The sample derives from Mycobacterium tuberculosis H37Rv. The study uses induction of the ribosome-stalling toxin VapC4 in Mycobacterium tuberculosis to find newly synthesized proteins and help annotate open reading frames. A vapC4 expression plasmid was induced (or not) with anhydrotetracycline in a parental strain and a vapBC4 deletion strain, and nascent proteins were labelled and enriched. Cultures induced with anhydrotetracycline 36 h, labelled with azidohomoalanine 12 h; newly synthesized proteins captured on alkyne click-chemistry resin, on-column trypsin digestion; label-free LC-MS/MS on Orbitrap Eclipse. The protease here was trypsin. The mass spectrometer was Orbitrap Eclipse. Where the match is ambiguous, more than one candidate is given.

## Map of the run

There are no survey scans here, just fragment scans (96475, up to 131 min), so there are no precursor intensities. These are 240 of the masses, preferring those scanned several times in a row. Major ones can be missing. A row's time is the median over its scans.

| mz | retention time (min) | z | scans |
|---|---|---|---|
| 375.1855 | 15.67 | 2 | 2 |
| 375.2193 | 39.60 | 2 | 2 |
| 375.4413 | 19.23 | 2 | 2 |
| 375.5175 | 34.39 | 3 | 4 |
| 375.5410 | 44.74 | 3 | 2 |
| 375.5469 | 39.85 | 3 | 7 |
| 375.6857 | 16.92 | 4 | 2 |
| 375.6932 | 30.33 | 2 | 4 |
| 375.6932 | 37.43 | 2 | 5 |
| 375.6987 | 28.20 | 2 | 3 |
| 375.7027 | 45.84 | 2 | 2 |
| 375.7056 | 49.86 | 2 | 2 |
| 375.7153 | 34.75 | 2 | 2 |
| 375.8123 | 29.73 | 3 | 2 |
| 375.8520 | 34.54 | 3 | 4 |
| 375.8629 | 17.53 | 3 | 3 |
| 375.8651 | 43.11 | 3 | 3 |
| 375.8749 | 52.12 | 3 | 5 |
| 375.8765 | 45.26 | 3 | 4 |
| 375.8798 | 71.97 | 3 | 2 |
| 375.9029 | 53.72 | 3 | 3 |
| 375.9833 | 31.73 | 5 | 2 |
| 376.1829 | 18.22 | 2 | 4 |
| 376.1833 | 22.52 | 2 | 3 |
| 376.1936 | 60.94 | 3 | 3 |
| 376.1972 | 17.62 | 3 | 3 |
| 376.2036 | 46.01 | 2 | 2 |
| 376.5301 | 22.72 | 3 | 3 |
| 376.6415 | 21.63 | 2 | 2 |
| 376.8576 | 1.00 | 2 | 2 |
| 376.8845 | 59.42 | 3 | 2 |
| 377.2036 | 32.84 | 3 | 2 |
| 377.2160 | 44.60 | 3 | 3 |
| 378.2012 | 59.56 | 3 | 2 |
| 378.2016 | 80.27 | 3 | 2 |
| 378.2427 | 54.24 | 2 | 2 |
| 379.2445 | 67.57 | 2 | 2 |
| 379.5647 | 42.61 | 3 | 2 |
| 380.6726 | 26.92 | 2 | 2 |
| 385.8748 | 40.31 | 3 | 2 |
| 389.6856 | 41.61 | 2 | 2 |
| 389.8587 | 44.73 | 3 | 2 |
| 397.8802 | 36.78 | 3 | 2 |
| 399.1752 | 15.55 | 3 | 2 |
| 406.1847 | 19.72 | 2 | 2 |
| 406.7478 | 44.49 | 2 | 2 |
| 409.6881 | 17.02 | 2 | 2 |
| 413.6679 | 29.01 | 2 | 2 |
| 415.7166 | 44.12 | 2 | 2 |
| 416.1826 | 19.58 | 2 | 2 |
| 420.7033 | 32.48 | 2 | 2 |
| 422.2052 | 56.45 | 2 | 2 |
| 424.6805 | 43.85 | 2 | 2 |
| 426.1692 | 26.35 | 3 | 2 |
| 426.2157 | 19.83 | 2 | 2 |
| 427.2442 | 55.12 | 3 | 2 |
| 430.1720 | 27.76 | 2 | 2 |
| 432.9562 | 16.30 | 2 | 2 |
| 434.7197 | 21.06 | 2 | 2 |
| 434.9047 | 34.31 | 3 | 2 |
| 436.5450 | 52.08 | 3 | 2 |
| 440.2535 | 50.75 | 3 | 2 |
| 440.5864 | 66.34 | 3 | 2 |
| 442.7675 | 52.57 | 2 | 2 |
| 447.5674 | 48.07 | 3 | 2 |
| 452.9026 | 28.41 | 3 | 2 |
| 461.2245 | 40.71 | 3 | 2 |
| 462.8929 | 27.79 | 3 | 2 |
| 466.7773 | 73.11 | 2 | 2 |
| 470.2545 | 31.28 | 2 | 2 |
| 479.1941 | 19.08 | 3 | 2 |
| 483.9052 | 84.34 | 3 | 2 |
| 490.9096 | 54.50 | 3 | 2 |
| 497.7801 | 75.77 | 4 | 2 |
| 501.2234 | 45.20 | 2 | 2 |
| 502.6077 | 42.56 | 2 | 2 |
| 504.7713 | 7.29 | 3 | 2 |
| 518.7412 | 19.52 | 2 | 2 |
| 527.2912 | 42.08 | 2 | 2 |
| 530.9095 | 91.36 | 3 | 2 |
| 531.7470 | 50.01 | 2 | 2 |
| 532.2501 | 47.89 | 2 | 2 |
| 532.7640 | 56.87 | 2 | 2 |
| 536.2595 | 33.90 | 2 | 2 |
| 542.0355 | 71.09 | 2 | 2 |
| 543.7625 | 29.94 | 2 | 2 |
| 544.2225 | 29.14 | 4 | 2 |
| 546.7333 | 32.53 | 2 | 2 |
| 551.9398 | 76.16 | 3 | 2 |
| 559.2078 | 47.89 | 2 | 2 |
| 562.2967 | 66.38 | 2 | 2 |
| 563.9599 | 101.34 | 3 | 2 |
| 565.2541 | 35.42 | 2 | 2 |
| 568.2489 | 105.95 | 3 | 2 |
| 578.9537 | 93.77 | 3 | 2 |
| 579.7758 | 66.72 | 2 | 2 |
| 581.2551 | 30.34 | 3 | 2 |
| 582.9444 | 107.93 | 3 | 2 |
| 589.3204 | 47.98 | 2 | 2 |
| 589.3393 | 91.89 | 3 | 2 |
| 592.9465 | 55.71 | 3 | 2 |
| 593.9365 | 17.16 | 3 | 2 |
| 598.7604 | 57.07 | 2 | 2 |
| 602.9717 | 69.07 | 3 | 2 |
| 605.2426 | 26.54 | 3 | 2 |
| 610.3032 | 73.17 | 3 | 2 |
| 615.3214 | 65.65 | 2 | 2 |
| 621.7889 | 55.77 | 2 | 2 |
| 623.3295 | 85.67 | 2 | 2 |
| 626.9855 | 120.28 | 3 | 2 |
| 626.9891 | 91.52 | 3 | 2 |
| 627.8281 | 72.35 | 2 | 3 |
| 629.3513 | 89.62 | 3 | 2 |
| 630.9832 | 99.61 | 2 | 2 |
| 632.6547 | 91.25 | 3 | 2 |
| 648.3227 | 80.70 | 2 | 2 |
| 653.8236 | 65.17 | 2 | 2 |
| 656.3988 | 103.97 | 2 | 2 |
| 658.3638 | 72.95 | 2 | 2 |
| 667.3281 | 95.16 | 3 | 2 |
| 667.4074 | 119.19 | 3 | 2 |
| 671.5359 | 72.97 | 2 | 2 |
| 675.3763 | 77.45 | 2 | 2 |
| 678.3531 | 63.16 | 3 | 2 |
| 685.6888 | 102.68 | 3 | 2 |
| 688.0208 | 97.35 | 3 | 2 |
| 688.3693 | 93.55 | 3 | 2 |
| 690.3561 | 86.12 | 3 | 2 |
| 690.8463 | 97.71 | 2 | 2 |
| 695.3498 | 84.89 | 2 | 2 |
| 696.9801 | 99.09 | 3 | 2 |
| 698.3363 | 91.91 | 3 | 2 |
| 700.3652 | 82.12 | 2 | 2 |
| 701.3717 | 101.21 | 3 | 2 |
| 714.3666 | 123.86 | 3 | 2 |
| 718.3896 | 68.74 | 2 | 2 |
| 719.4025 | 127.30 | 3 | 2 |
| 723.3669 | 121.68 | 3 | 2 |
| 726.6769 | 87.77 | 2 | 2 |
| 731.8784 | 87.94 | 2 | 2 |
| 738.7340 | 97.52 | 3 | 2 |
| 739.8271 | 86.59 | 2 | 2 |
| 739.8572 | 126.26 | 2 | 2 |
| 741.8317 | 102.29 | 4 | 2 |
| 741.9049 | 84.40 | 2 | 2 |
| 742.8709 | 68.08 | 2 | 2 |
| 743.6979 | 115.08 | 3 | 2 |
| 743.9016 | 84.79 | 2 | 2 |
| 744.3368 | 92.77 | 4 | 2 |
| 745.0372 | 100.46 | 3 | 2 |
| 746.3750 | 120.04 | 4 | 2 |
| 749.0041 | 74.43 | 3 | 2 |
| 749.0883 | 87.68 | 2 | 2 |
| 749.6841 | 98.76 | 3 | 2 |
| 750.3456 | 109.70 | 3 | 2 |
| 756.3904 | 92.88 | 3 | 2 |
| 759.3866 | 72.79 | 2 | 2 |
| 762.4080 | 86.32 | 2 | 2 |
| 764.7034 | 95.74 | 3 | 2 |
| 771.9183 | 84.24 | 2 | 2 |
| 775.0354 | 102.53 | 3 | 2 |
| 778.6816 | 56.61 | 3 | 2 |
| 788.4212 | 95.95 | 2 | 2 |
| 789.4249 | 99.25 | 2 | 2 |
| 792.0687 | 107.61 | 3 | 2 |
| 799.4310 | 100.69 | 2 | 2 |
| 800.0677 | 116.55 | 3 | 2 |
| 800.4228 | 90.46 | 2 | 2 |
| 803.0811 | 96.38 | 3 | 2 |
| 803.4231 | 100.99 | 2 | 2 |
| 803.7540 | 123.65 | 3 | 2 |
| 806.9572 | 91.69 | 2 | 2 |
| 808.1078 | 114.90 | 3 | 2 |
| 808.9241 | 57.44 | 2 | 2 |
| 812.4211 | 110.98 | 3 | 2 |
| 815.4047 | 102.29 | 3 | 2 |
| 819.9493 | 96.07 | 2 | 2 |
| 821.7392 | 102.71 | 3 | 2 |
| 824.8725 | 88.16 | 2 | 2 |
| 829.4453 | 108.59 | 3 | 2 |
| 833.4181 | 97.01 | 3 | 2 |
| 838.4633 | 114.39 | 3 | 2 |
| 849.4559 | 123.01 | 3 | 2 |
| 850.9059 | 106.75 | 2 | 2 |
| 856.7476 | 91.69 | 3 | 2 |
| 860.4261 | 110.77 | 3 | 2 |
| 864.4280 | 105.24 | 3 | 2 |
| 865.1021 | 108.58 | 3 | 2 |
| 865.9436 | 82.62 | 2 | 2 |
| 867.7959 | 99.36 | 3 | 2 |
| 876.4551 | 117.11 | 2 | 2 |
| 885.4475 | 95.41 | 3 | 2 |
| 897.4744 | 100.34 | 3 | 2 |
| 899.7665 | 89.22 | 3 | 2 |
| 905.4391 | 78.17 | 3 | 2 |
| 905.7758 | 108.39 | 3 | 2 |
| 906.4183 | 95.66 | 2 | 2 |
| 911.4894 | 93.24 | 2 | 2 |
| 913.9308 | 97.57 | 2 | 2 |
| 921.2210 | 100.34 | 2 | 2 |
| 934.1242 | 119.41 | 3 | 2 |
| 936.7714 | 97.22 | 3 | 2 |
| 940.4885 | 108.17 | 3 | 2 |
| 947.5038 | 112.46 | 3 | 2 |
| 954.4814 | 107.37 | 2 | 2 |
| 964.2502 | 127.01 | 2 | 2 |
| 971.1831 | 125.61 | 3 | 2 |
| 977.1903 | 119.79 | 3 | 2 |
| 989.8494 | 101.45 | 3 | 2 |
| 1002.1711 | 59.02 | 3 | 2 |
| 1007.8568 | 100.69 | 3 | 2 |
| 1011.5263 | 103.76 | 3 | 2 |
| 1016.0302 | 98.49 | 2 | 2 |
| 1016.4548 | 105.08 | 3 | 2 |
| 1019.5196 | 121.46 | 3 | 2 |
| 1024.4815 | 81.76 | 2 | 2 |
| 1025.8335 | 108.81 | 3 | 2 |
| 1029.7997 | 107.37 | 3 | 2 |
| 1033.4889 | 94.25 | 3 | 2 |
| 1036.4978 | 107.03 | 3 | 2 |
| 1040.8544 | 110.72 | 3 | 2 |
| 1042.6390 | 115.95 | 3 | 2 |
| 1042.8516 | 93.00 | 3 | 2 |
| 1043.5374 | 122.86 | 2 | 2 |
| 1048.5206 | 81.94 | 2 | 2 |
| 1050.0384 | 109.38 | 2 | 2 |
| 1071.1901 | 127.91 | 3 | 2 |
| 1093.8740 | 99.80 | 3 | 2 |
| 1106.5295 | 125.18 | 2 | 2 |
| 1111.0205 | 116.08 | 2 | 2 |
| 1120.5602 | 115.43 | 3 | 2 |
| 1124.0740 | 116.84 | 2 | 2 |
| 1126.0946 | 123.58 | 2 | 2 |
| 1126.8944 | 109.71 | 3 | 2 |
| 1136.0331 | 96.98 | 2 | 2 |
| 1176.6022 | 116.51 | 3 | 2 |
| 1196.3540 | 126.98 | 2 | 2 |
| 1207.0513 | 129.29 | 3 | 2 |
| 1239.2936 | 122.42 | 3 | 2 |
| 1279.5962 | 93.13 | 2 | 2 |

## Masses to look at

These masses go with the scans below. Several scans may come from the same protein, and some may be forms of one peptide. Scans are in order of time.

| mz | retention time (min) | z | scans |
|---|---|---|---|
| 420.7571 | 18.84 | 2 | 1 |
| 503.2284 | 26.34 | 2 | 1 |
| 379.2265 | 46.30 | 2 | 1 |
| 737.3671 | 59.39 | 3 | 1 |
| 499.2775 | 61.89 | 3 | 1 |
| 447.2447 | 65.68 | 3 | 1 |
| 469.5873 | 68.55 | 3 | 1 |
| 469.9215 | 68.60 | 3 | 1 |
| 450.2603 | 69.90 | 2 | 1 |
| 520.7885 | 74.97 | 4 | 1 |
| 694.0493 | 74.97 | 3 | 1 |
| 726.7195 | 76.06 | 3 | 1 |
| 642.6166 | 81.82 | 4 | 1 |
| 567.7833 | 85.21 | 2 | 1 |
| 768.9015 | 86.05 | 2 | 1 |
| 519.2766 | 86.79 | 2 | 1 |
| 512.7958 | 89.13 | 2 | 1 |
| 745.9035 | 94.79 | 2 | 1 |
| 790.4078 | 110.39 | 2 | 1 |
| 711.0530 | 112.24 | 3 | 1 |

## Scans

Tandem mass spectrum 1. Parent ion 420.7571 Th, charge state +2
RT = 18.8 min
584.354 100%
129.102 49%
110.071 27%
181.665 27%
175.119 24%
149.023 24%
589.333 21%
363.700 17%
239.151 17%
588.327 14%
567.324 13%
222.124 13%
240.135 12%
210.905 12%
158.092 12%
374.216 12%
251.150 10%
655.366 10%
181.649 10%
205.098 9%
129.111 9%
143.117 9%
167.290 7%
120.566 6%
Ranked matches:
1. KQPIGAAR (90%)
Peak labels: {"158.092": "y1-NH3", "175.119": "y1", "239.151": "b2-H2O", "240.135": "b2-NH3", "374.216": "y4", "567.324": "y6-NH3", "584.354": "y6"}

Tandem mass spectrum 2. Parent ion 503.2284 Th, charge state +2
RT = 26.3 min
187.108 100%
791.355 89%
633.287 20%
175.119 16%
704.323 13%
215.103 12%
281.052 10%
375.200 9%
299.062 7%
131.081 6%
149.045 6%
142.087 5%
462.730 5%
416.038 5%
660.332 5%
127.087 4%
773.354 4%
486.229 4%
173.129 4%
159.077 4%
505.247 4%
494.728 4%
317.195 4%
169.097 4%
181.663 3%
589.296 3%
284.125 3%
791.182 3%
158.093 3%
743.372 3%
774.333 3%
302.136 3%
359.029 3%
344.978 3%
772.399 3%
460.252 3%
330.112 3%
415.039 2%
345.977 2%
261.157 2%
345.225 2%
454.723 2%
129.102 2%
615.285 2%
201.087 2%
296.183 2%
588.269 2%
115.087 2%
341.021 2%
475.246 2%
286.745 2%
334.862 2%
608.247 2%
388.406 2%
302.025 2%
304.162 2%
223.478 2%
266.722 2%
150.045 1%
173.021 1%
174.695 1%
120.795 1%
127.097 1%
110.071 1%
Ranked matches:
1. DVSAEEAER (99%)
Peak labels: {"131.081": "int SA-CO", "158.093": "y1-NH3", "159.077": "int SA", "175.119": "y1", "187.108": "a2", "201.087": "int AE", "215.103": "b2", "284.125": "b3-H2O", "302.136": "b3", "304.162": "y2", "375.200": "y3", "486.229": "y4-H2O", "633.287": "y5", "704.323": "y6", "774.333": "y7-NH3", "791.355": "y7"}

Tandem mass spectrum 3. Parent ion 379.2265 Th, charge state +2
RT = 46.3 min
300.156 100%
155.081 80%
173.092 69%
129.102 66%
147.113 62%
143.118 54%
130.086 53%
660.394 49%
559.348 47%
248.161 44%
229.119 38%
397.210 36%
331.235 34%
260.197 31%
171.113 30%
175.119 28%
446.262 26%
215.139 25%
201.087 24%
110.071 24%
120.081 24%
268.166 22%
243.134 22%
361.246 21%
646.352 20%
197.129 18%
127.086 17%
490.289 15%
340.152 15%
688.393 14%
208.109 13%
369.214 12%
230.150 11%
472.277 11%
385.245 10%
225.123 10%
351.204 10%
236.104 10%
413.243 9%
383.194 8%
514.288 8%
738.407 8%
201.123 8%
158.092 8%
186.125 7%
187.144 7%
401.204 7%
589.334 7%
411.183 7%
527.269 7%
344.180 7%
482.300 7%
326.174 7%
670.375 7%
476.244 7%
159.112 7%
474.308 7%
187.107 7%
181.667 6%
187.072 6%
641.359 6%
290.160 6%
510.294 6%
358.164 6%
Ranked matches:
1. PGIELTK (99%)
Peak labels: {"127.086": "a2", "129.102": "y1-H2O", "130.086": "y1-NH3", "147.113": "y1", "155.081": "b2", "230.150": "y2-H2O", "248.161": "y2", "268.166": "b3", "300.156": "int GIE", "326.174": "int ELT-H2O", "344.180": "int ELT", "361.246": "y3", "369.214": "a4", "397.210": "b4", "413.243": "int GIEL", "472.277": "y4-H2O", "482.300": "a5", "490.289": "y4", "510.294": "b5", "660.394": "y6"}

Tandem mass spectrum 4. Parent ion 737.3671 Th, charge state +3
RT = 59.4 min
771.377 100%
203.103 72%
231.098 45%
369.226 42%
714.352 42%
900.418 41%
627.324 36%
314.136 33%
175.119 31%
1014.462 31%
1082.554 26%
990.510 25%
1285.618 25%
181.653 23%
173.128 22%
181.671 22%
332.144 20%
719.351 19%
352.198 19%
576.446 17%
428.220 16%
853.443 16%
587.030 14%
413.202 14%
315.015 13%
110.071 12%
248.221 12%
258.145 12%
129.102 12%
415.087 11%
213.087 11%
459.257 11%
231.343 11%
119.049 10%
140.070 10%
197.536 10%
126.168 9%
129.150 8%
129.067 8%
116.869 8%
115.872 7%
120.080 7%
Ranked matches:
1. TETVLTAHASALNEGSGSNPPR at M+1 (99%)
Peak labels: {"110.071": "immonium H", "175.119": "y1", "203.103": "a2", "213.087": "b2-H2O", "231.098": "b2", "314.136": "b3-H2O", "332.144": "b3", "352.198": "y3-NH3", "369.226": "y3", "413.202": "b4-H2O", "627.324": "y6", "714.352": "y7", "771.377": "y8", "853.443": "b8", "900.418": "y9", "1014.462": "y10", "1082.554": "b11", "1285.618": "y13"}

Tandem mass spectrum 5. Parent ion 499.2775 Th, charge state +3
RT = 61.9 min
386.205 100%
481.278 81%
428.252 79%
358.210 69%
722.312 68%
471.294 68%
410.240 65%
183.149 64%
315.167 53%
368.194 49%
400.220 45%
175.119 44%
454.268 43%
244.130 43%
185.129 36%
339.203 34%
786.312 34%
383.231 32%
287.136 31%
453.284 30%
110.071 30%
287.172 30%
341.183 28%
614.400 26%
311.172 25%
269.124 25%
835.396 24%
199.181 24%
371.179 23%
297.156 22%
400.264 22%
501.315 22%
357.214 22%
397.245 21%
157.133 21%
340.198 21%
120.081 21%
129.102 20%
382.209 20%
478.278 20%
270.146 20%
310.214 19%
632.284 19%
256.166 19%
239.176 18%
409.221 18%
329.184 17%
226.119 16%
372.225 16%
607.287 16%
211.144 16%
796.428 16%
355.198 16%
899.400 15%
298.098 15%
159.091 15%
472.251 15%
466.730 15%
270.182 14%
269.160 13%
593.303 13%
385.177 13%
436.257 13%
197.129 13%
Ranked matches:
1. RVTDC[+57.0215]HLIALAAR (90%)
Peak labels: {"110.071": "immonium H", "120.081": "b2-NH3++", "175.119": "y1", "340.198": "b3-NH3", "385.177": "b6++", "472.251": "b4", "501.315": "y5", "614.400": "y6", "632.284": "b5"}

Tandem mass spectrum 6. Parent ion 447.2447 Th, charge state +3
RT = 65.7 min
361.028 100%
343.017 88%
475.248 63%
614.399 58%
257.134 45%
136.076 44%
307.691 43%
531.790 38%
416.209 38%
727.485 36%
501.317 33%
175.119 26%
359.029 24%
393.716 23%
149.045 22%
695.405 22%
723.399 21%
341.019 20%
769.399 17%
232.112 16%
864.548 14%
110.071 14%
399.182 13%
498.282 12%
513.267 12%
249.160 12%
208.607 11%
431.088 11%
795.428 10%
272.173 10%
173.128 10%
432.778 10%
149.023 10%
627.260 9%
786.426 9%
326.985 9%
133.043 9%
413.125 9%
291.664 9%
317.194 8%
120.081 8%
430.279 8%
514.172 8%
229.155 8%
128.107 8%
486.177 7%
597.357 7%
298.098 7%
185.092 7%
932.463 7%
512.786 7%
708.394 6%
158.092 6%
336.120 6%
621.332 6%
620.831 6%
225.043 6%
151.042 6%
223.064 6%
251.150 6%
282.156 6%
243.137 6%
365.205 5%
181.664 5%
Against scan 5, this peptide measures about 156.10 Da lighter. Shared peaks include that scan's y1, y5 and y6.
Ranked matches:
1. VTDC[+57.0215]HLIALAAR (99%)
Peak labels: {"110.071": "immonium H", "133.043": "immonium C(cam)", "158.092": "y1-NH3", "173.128": "a2", "175.119": "y1", "317.194": "y3", "413.125": "int DC[+57.0215]H", "430.279": "y4", "432.778": "y8++", "501.317": "y5", "512.786": "y9++", "514.172": "int TDC[+57.0215]H", "614.399": "y6", "620.831": "y11++", "621.332": "y11++ M+1", "727.485": "y7", "864.548": "y8"}

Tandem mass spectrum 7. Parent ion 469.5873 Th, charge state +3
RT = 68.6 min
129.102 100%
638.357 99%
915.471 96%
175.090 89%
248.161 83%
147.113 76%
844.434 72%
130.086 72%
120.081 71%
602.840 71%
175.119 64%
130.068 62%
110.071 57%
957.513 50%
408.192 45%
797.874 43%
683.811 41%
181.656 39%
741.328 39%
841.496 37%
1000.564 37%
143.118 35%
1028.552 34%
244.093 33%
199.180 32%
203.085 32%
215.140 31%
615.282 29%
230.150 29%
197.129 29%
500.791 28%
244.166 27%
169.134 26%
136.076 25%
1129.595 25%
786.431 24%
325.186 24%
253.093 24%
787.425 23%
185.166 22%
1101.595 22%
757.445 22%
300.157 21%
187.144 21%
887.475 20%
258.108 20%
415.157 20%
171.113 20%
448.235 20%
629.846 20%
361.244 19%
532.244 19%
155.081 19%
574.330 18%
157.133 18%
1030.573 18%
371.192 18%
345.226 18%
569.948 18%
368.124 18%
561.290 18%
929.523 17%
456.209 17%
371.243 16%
Against scan 3, this peptide measures about 649.30 Da heavier. Shared peaks include that scan's y1, y2 and y3.
Ranked matches:
1. MAGFSRPGIELTK (99%)
Peak labels: {"120.081": "immonium F", "129.102": "y1-H2O", "130.086": "y1-NH3", "147.113": "y1", "175.090": "a2", "203.085": "b2", "230.150": "y2-H2O", "248.161": "y2", "300.157": "int GIE", "361.244": "y3", "500.791": "y9++", "574.330": "y10++", "602.840": "y11++", "629.846": "y12-NH3++", "638.357": "y12++", "757.445": "y7"}

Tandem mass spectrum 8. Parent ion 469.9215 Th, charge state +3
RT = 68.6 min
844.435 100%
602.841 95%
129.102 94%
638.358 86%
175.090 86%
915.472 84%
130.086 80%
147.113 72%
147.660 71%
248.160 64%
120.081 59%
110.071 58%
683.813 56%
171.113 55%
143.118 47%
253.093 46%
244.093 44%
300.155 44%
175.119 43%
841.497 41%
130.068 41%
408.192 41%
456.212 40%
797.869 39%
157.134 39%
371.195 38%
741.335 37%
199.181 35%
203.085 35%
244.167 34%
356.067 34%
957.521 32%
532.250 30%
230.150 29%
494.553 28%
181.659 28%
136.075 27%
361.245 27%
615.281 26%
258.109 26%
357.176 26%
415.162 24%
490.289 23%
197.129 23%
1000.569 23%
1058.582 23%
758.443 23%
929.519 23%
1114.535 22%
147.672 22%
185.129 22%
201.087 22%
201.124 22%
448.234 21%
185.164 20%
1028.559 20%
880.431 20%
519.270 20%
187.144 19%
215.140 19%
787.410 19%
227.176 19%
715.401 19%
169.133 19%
Ranked matches:
1. MAGFSRPGIELTK at M+1 (99%)
Peak labels: {"120.081": "immonium F", "129.102": "y1-H2O", "130.086": "y1-NH3", "147.113": "y1", "175.090": "a2", "203.085": "b2", "230.150": "y2-H2O", "248.160": "y2", "300.155": "int GIE", "361.245": "y3", "448.234": "int GFSR", "490.289": "y4", "602.841": "y11++", "638.358": "y12++"}

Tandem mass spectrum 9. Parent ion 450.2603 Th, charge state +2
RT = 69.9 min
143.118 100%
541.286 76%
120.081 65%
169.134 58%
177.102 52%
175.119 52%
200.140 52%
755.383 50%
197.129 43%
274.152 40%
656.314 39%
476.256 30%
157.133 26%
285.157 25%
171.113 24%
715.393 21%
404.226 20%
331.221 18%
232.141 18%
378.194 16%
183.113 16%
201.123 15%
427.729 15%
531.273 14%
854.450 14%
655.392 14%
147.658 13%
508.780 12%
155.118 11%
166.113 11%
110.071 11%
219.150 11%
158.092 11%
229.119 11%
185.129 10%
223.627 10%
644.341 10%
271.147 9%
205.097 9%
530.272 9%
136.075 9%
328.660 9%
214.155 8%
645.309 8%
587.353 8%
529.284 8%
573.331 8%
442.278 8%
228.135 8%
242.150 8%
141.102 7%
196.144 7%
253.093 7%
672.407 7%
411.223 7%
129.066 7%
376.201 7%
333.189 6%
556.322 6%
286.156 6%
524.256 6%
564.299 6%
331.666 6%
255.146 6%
Ranked matches:
1. ALALC[+57.0215]VPR (90%)
Peak labels: {"157.133": "a2", "158.092": "y1-NH3", "175.119": "y1", "185.129": "b2", "255.146": "y2-NH3", "529.284": "b5", "531.273": "y4", "715.393": "y6"}
Probably mixed in: GINIPVVDHATGR (3+, m/z 450.25): b2 171.113, y2 232.141, b3 285.157, y3 333.189, y4 404.226, y5 541.286, y6 656.314, y7 755.383, y8 854.450

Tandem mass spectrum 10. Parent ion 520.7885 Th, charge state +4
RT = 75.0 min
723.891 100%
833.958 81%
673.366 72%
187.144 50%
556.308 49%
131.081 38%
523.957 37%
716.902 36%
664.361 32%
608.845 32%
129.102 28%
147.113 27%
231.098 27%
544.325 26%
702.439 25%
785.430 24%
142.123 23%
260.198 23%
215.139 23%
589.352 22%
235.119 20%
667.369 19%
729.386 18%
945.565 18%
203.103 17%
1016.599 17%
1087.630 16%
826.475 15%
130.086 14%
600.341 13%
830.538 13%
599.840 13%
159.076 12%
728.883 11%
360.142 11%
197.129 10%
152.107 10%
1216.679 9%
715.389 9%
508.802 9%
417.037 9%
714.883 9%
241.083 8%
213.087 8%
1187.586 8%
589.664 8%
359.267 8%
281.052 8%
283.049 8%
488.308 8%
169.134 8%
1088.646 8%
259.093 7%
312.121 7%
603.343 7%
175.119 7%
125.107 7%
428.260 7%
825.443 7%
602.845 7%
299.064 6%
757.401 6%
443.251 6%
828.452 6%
Ranked matches:
1. SAGVVPHVENLTRPTYALR (90%)
Peak labels: {"131.081": "a2", "159.076": "b2", "175.119": "y1", "523.957": "y13+++", "556.308": "y14+++", "602.845": "y10++", "603.343": "y10++ M+1", "667.369": "y11++", "716.902": "y12++", "785.430": "y13++", "825.443": "y14-NH3++", "833.958": "y14++"}

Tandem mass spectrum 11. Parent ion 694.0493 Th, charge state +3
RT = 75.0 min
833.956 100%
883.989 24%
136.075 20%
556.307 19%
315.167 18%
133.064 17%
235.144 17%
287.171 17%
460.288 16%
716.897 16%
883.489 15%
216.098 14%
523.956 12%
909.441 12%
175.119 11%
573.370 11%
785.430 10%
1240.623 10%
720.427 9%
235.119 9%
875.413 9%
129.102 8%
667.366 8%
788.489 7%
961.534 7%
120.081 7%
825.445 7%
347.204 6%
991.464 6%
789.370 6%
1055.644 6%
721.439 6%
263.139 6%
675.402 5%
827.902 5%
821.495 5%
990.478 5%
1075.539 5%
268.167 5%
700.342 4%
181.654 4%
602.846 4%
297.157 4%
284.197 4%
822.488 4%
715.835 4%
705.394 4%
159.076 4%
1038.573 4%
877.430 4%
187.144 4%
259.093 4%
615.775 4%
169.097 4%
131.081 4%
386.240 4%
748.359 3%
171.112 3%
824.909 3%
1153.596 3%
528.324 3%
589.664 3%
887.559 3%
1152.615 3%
The same neutral mass as scan 10, in a different charge state and at about the same time. The peaks in common include scan 10's b2, y1, y10++, y11++, y12++, y13++ and y14++.
Ranked matches:
1. SAGVVPHVENLTRPTYALR (99%)
Peak labels: {"131.081": "a2", "136.075": "immonium Y", "159.076": "b2", "175.119": "y1", "216.098": "b3", "235.119": "int PH", "287.171": "a4", "297.157": "b4-H2O", "315.167": "b4", "602.846": "y10++", "667.366": "y11++", "716.897": "y12++", "785.430": "y13++", "825.445": "y14-NH3++", "833.956": "y14++", "883.489": "y15++", "883.989": "y15++ M+1", "961.534": "y17++"}
Probably mixed in: DSEPAVILTTAAAK (2+, m/z 693.88): y7 675.402, y8 788.489, y9 887.559, y11 1055.644

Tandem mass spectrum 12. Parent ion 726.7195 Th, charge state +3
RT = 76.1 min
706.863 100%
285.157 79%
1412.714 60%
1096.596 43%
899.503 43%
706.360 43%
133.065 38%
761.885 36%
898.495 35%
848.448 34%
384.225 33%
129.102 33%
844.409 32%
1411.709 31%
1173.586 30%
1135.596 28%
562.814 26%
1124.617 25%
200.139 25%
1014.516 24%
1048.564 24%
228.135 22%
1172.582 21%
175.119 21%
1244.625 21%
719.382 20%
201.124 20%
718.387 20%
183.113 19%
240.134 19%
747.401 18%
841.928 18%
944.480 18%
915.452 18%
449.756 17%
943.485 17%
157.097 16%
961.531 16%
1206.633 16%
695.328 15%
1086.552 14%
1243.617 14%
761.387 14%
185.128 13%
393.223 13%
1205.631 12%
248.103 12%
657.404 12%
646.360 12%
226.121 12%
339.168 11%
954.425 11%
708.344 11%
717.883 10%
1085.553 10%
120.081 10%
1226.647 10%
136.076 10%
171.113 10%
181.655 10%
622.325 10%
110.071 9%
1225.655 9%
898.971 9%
Ranked matches:
1. GVQVIAAQPAASAAVHNAEFAR (99%)
Peak labels: {"110.071": "immonium H", "120.081": "immonium F", "129.102": "a2", "157.097": "b2", "175.119": "y1", "240.134": "int PAA", "285.157": "b3", "384.225": "b4", "393.223": "y3", "706.360": "y14++", "761.387": "y15-H2O++", "844.409": "y7", "943.485": "y8", "944.480": "y8 M+1", "1014.516": "y9", "1085.553": "y10", "1172.582": "y11", "1173.586": "y11 M+1", "1243.617": "y12", "1244.625": "y12 M+1", "1411.709": "y14"}

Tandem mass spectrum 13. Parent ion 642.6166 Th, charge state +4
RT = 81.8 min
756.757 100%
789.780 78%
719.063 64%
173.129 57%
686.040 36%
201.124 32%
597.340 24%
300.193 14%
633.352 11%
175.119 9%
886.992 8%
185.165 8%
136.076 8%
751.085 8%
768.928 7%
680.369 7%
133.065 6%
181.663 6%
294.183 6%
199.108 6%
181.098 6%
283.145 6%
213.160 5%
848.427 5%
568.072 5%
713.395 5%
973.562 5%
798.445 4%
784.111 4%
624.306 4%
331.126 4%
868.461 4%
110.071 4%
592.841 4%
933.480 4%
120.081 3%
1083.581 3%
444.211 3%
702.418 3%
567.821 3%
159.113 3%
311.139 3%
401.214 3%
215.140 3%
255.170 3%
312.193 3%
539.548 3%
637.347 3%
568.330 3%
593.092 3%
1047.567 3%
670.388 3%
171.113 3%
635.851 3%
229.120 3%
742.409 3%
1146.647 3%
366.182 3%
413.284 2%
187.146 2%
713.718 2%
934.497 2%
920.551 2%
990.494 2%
Ranked matches:
1. SLVLVEHPRPEIAQITLNRPER (90%)
Peak labels: {"110.071": "immonium H", "173.129": "a2", "175.119": "y1", "185.165": "int LV-CO", "187.146": "int IT-CO", "201.124": "b2", "213.160": "int LV", "215.140": "int IT", "229.120": "int VE", "300.193": "b3", "401.214": "y3", "567.821": "y19++++", "568.072": "y19++++ M+1", "597.340": "y15+++", "686.040": "y17+++", "719.063": "y18+++", "756.757": "y19+++", "768.928": "y13++", "789.780": "y20+++", "798.445": "b21+++", "868.461": "y7-NH3", "886.992": "y15-NH3++"}

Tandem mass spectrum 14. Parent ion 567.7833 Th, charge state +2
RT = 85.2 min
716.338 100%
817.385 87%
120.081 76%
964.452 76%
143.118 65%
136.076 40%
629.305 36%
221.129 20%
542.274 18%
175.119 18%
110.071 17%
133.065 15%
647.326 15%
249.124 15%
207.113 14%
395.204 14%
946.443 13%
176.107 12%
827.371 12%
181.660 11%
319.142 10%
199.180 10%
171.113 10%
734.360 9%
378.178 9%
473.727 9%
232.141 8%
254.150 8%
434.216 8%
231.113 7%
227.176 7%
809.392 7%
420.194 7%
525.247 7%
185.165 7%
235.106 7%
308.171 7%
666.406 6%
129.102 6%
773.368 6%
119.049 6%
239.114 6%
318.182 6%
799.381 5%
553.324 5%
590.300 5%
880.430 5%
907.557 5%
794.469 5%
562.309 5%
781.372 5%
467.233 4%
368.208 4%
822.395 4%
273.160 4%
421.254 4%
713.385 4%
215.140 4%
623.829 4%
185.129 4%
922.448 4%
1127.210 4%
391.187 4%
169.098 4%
Ranked matches:
1. GIFTSSFGYR (99%)
Peak labels: {"120.081": "immonium F", "136.076": "immonium Y", "143.118": "a2", "171.113": "b2", "175.119": "y1", "207.113": "int SF-CO", "221.129": "int FT-CO", "231.113": "int FT-H2O", "235.106": "int SF", "249.124": "int FT", "318.182": "b3", "378.178": "y3-NH3", "395.204": "y3", "473.727": "y8-H2O++", "525.247": "y4-NH3", "542.274": "y4", "629.305": "y5", "716.338": "y6", "799.381": "y7-H2O", "817.385": "y7", "946.443": "y8-H2O", "964.452": "y8"}

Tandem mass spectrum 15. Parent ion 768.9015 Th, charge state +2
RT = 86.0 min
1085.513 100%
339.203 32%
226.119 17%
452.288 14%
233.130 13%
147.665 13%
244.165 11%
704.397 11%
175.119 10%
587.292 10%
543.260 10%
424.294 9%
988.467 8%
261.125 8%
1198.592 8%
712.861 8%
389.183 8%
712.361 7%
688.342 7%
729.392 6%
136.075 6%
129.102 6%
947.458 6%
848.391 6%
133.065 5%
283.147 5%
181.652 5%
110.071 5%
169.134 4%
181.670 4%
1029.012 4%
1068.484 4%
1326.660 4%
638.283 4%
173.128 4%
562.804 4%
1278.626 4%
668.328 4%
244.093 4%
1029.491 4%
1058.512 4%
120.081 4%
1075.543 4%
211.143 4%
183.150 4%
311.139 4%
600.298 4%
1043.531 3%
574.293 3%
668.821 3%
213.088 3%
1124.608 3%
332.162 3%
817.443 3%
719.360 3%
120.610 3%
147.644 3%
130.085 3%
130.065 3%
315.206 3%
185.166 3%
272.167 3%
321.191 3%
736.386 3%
Ranked matches:
1. LPQLPGGWTPNSGGR (99%)
Peak labels: {"175.119": "y1", "183.150": "a2", "211.143": "b2", "226.119": "int PQ", "321.191": "b3-H2O", "339.203": "b3", "424.294": "a4", "452.288": "b4", "543.260": "y11++", "587.292": "y6", "688.342": "y7", "712.361": "y14++", "712.861": "y14++ M+1", "988.467": "y10", "1068.484": "y11-NH3", "1085.513": "y11", "1198.592": "y12", "1326.660": "y13"}

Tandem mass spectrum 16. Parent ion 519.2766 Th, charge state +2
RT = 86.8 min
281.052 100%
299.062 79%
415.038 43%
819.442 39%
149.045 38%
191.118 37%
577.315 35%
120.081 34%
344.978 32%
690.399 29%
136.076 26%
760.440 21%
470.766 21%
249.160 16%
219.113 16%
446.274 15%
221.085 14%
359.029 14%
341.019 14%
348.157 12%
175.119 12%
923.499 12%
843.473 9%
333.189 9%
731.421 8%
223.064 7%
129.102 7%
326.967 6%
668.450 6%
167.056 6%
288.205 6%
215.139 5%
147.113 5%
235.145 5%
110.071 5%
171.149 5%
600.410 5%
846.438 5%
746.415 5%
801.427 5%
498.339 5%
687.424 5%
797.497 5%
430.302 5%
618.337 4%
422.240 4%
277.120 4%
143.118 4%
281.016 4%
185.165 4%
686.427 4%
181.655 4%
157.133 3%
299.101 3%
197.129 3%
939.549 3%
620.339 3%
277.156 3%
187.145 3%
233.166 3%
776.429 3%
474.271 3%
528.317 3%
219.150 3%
Ranked matches:
1. AFEIMLTGR (99%)
Peak labels: {"120.081": "immonium F", "175.119": "y1", "191.118": "a2", "219.113": "b2", "333.189": "y3", "348.157": "b3", "446.274": "y4", "577.315": "y5", "690.399": "y6", "801.427": "y7-H2O", "819.442": "y7"}

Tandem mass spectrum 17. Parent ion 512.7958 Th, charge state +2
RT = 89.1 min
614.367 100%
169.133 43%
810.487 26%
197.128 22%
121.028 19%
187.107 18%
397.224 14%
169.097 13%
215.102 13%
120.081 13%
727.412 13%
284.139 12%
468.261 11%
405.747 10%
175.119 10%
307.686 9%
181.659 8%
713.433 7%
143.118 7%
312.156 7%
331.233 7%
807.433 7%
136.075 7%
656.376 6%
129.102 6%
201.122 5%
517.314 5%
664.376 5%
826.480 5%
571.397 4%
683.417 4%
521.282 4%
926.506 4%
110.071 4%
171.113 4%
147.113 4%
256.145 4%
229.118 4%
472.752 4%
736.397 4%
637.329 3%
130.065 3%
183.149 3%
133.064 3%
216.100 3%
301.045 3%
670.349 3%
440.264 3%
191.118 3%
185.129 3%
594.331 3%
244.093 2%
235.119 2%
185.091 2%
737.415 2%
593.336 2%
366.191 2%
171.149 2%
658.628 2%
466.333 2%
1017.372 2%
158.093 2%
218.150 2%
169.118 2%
Ranked matches:
1. VDPVPWLAK (99%)
Peak labels: {"129.102": "y1-H2O", "147.113": "y1", "169.133": "int PV-CO", "185.129": "int LA", "187.107": "a2", "197.128": "int PV", "201.122": "y2-NH3", "215.102": "b2", "218.150": "y2", "256.145": "int PW-CO", "284.139": "int PW", "307.686": "y5++", "312.156": "b3", "331.233": "y3", "397.224": "int PWL", "405.747": "y7++", "468.261": "int PWLA", "517.314": "y4", "614.367": "y5", "713.433": "y6", "807.433": "b7", "810.487": "y7"}

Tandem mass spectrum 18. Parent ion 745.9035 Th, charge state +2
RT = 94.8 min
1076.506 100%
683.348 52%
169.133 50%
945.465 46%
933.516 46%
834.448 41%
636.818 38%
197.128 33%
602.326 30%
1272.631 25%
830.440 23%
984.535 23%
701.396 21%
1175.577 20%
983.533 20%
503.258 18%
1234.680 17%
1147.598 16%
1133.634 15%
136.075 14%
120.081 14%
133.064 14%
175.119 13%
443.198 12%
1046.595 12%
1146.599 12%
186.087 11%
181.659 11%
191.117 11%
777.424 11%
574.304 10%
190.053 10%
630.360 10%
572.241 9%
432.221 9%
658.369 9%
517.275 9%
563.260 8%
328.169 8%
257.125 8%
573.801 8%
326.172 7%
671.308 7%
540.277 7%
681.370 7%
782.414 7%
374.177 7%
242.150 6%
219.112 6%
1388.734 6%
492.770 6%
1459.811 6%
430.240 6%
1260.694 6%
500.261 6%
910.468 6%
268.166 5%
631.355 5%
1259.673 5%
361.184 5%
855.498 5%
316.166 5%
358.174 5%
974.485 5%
Ranked matches:
1. NAATSIVGFISPTGR (99%)
Peak labels: {"120.081": "immonium F", "175.119": "y1", "186.087": "b2", "257.125": "b3", "316.166": "y3-NH3", "358.174": "b4", "430.240": "y4", "517.275": "y5", "540.277": "b6-H2O", "630.360": "y6", "777.424": "y7", "834.448": "y8", "933.516": "y9", "1046.595": "y10", "1133.634": "y11", "1234.680": "y12", "1259.673": "b13"}
Probably mixed in: FAPVMDEVVAAADR (2+, m/z 745.87): b2 219.112, y3 361.184, y4 432.221, y5 503.258, y6 602.326, y7 701.396, y8 830.440, y9 945.465, y10 1076.506, y11 1175.577, y12 1272.631

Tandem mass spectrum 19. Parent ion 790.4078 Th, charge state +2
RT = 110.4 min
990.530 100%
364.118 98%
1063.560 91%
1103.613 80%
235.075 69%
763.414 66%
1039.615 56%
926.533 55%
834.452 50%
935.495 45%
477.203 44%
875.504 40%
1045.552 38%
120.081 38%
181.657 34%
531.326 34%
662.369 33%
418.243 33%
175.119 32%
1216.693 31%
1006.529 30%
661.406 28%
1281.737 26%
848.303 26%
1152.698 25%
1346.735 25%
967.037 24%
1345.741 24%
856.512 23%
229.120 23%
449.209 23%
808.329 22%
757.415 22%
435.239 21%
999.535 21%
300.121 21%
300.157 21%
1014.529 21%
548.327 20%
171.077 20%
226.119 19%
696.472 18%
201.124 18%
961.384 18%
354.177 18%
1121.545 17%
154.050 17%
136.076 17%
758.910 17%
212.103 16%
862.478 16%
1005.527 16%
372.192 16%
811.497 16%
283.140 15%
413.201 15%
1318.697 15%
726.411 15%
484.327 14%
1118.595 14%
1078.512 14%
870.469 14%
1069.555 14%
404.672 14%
Ranked matches:
1. SM[+15.9949]ELLDDVILM[+15.9949]LR (99%)
Peak labels: {"171.077": "b2-CH4SO", "175.119": "y1", "235.075": "b2", "300.121": "b3-CH4SO", "364.118": "b3", "413.201": "b4-CH4SO", "435.239": "y3", "449.209": "a4", "477.203": "b4", "484.327": "y4-CH4SO", "548.327": "y4", "661.406": "y5", "875.504": "y7", "926.533": "y8-CH4SO", "990.530": "y8", "1039.615": "y9-CH4SO", "1103.613": "y9", "1152.698": "y10-CH4SO", "1216.693": "y10", "1281.737": "y11-CH4SO", "1345.741": "y11", "1346.735": "y11 M+1"}
Probably mixed in: TDNDTWDLASSVGATATMIATAR (3+, m/z 790.04): y4 418.243, y5 531.326, y6 662.369, y7 763.414, y8 834.452, b7 848.303, y9 935.495, y11 1063.560

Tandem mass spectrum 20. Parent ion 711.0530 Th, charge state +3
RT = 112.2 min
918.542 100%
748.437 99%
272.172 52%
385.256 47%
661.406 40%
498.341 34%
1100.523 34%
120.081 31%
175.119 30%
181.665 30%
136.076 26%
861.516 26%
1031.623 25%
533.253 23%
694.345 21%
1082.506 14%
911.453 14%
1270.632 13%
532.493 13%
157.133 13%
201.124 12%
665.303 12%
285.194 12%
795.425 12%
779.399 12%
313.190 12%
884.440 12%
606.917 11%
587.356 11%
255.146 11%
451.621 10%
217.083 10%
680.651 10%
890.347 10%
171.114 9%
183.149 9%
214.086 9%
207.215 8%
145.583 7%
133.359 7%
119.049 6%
Ranked matches:
1. AAGINN[+0.9840]GLTASELGLSYLLPR (85%)
2. AAGIN[+0.9840]NGLTASELGLSYLLPR (10%)
Peak labels for the leading candidate: {"136.076": "immonium Y", "171.114": "int GI", "175.119": "y1", "201.124": "int LS", "217.083": "int SE", "255.146": "y2-NH3", "272.172": "y2", "285.194": "a4", "313.190": "b4", "385.256": "y3", "498.341": "y4", "661.406": "y5", "694.345": "b8-H2O", "748.437": "y6", "861.516": "y7", "884.440": "b10", "918.542": "y8", "1031.623": "y9", "1082.506": "b12-H2O", "1100.523": "b12", "1270.632": "b14"}

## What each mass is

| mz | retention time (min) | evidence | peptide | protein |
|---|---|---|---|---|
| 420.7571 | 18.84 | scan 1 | KQPIGAAR | M23ase beta-sheet core domain-containing protein (P71560) |
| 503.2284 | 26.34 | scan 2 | DVSAEEAER | echA12 |
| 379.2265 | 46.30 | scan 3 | PGIELTK | echA12 |
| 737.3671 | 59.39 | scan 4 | TETVLTAHASALNEGSGSNPPR at M+1 | M23ase beta-sheet core domain-containing protein (P71560) |
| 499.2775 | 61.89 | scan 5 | RVTDC[+57.0215]HLIALAAR | vapC39 |
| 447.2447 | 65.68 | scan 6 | VTDC[+57.0215]HLIALAAR | vapC39 |
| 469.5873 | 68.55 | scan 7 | MAGFSRPGIELTK | echA12 |
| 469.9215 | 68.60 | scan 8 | MAGFSRPGIELTK at M+1 | echA12 |
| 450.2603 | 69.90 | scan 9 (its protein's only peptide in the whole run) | ALALC[+57.0215]VPR | Rv2585c (or a close relative) (rests on one peptide) |
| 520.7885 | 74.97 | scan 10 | SAGVVPHVENLTRPTYALR | echA12 |
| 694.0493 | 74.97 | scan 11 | SAGVVPHVENLTRPTYALR | echA12 |
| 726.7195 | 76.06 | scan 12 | GVQVIAAQPAASAAVHNAEFAR | M23ase beta-sheet core domain-containing protein (P71560) |
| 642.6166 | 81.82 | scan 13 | SLVLVEHPRPEIAQITLNRPER | echA12 |
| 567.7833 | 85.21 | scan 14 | GIFTSSFGYR | M23ase beta-sheet core domain-containing protein (P71560) |
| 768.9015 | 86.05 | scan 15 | LPQLPGGWTPNSGGR | Conserved protein (O53448) |
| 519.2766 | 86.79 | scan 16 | AFEIMLTGR | echA12 |
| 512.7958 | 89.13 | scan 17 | VDPVPWLAK | M23ase beta-sheet core domain-containing protein (P71560) |
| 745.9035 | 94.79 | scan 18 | NAATSIVGFISPTGR | Conserved protein (O53448) |
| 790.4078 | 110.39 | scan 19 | SM[+15.9949]ELLDDVILM[+15.9949]LR | echA12 |
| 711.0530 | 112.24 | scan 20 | AAGINN[+0.9840]GLTASELGLSYLLPR (site uncertain) | echA12 |

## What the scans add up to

- Scans 1, 4, 12, 14 and 17: 5 peptides of M23ase beta-sheet core domain-containing protein (Rv0950c, P71560). These scans cover residues 103-110, 139-182, 208-217 and 314-322 of its 332 residues.
- Scans 2, 3, 7, 8, 10, 11, 13, 16, 19 and 20: 8 peptides of Probable enoyl-CoA hydratase EchA12 (echA12, P9WNN7). These scans cover residues 18-39, 84-115, 153-173, 180-197 and 221-233 of its 285 residues.
- Scans 5 and 6: 2 peptides of Ribonuclease VapC39 (vapC39, P9WF63). These scans cover residues 103-115 of its 139 residues.
- Scans 15 and 18: 2 peptides of Conserved protein (Rv1100, O53448). These scans cover residues 97-111 and 128-142 of its 233 residues.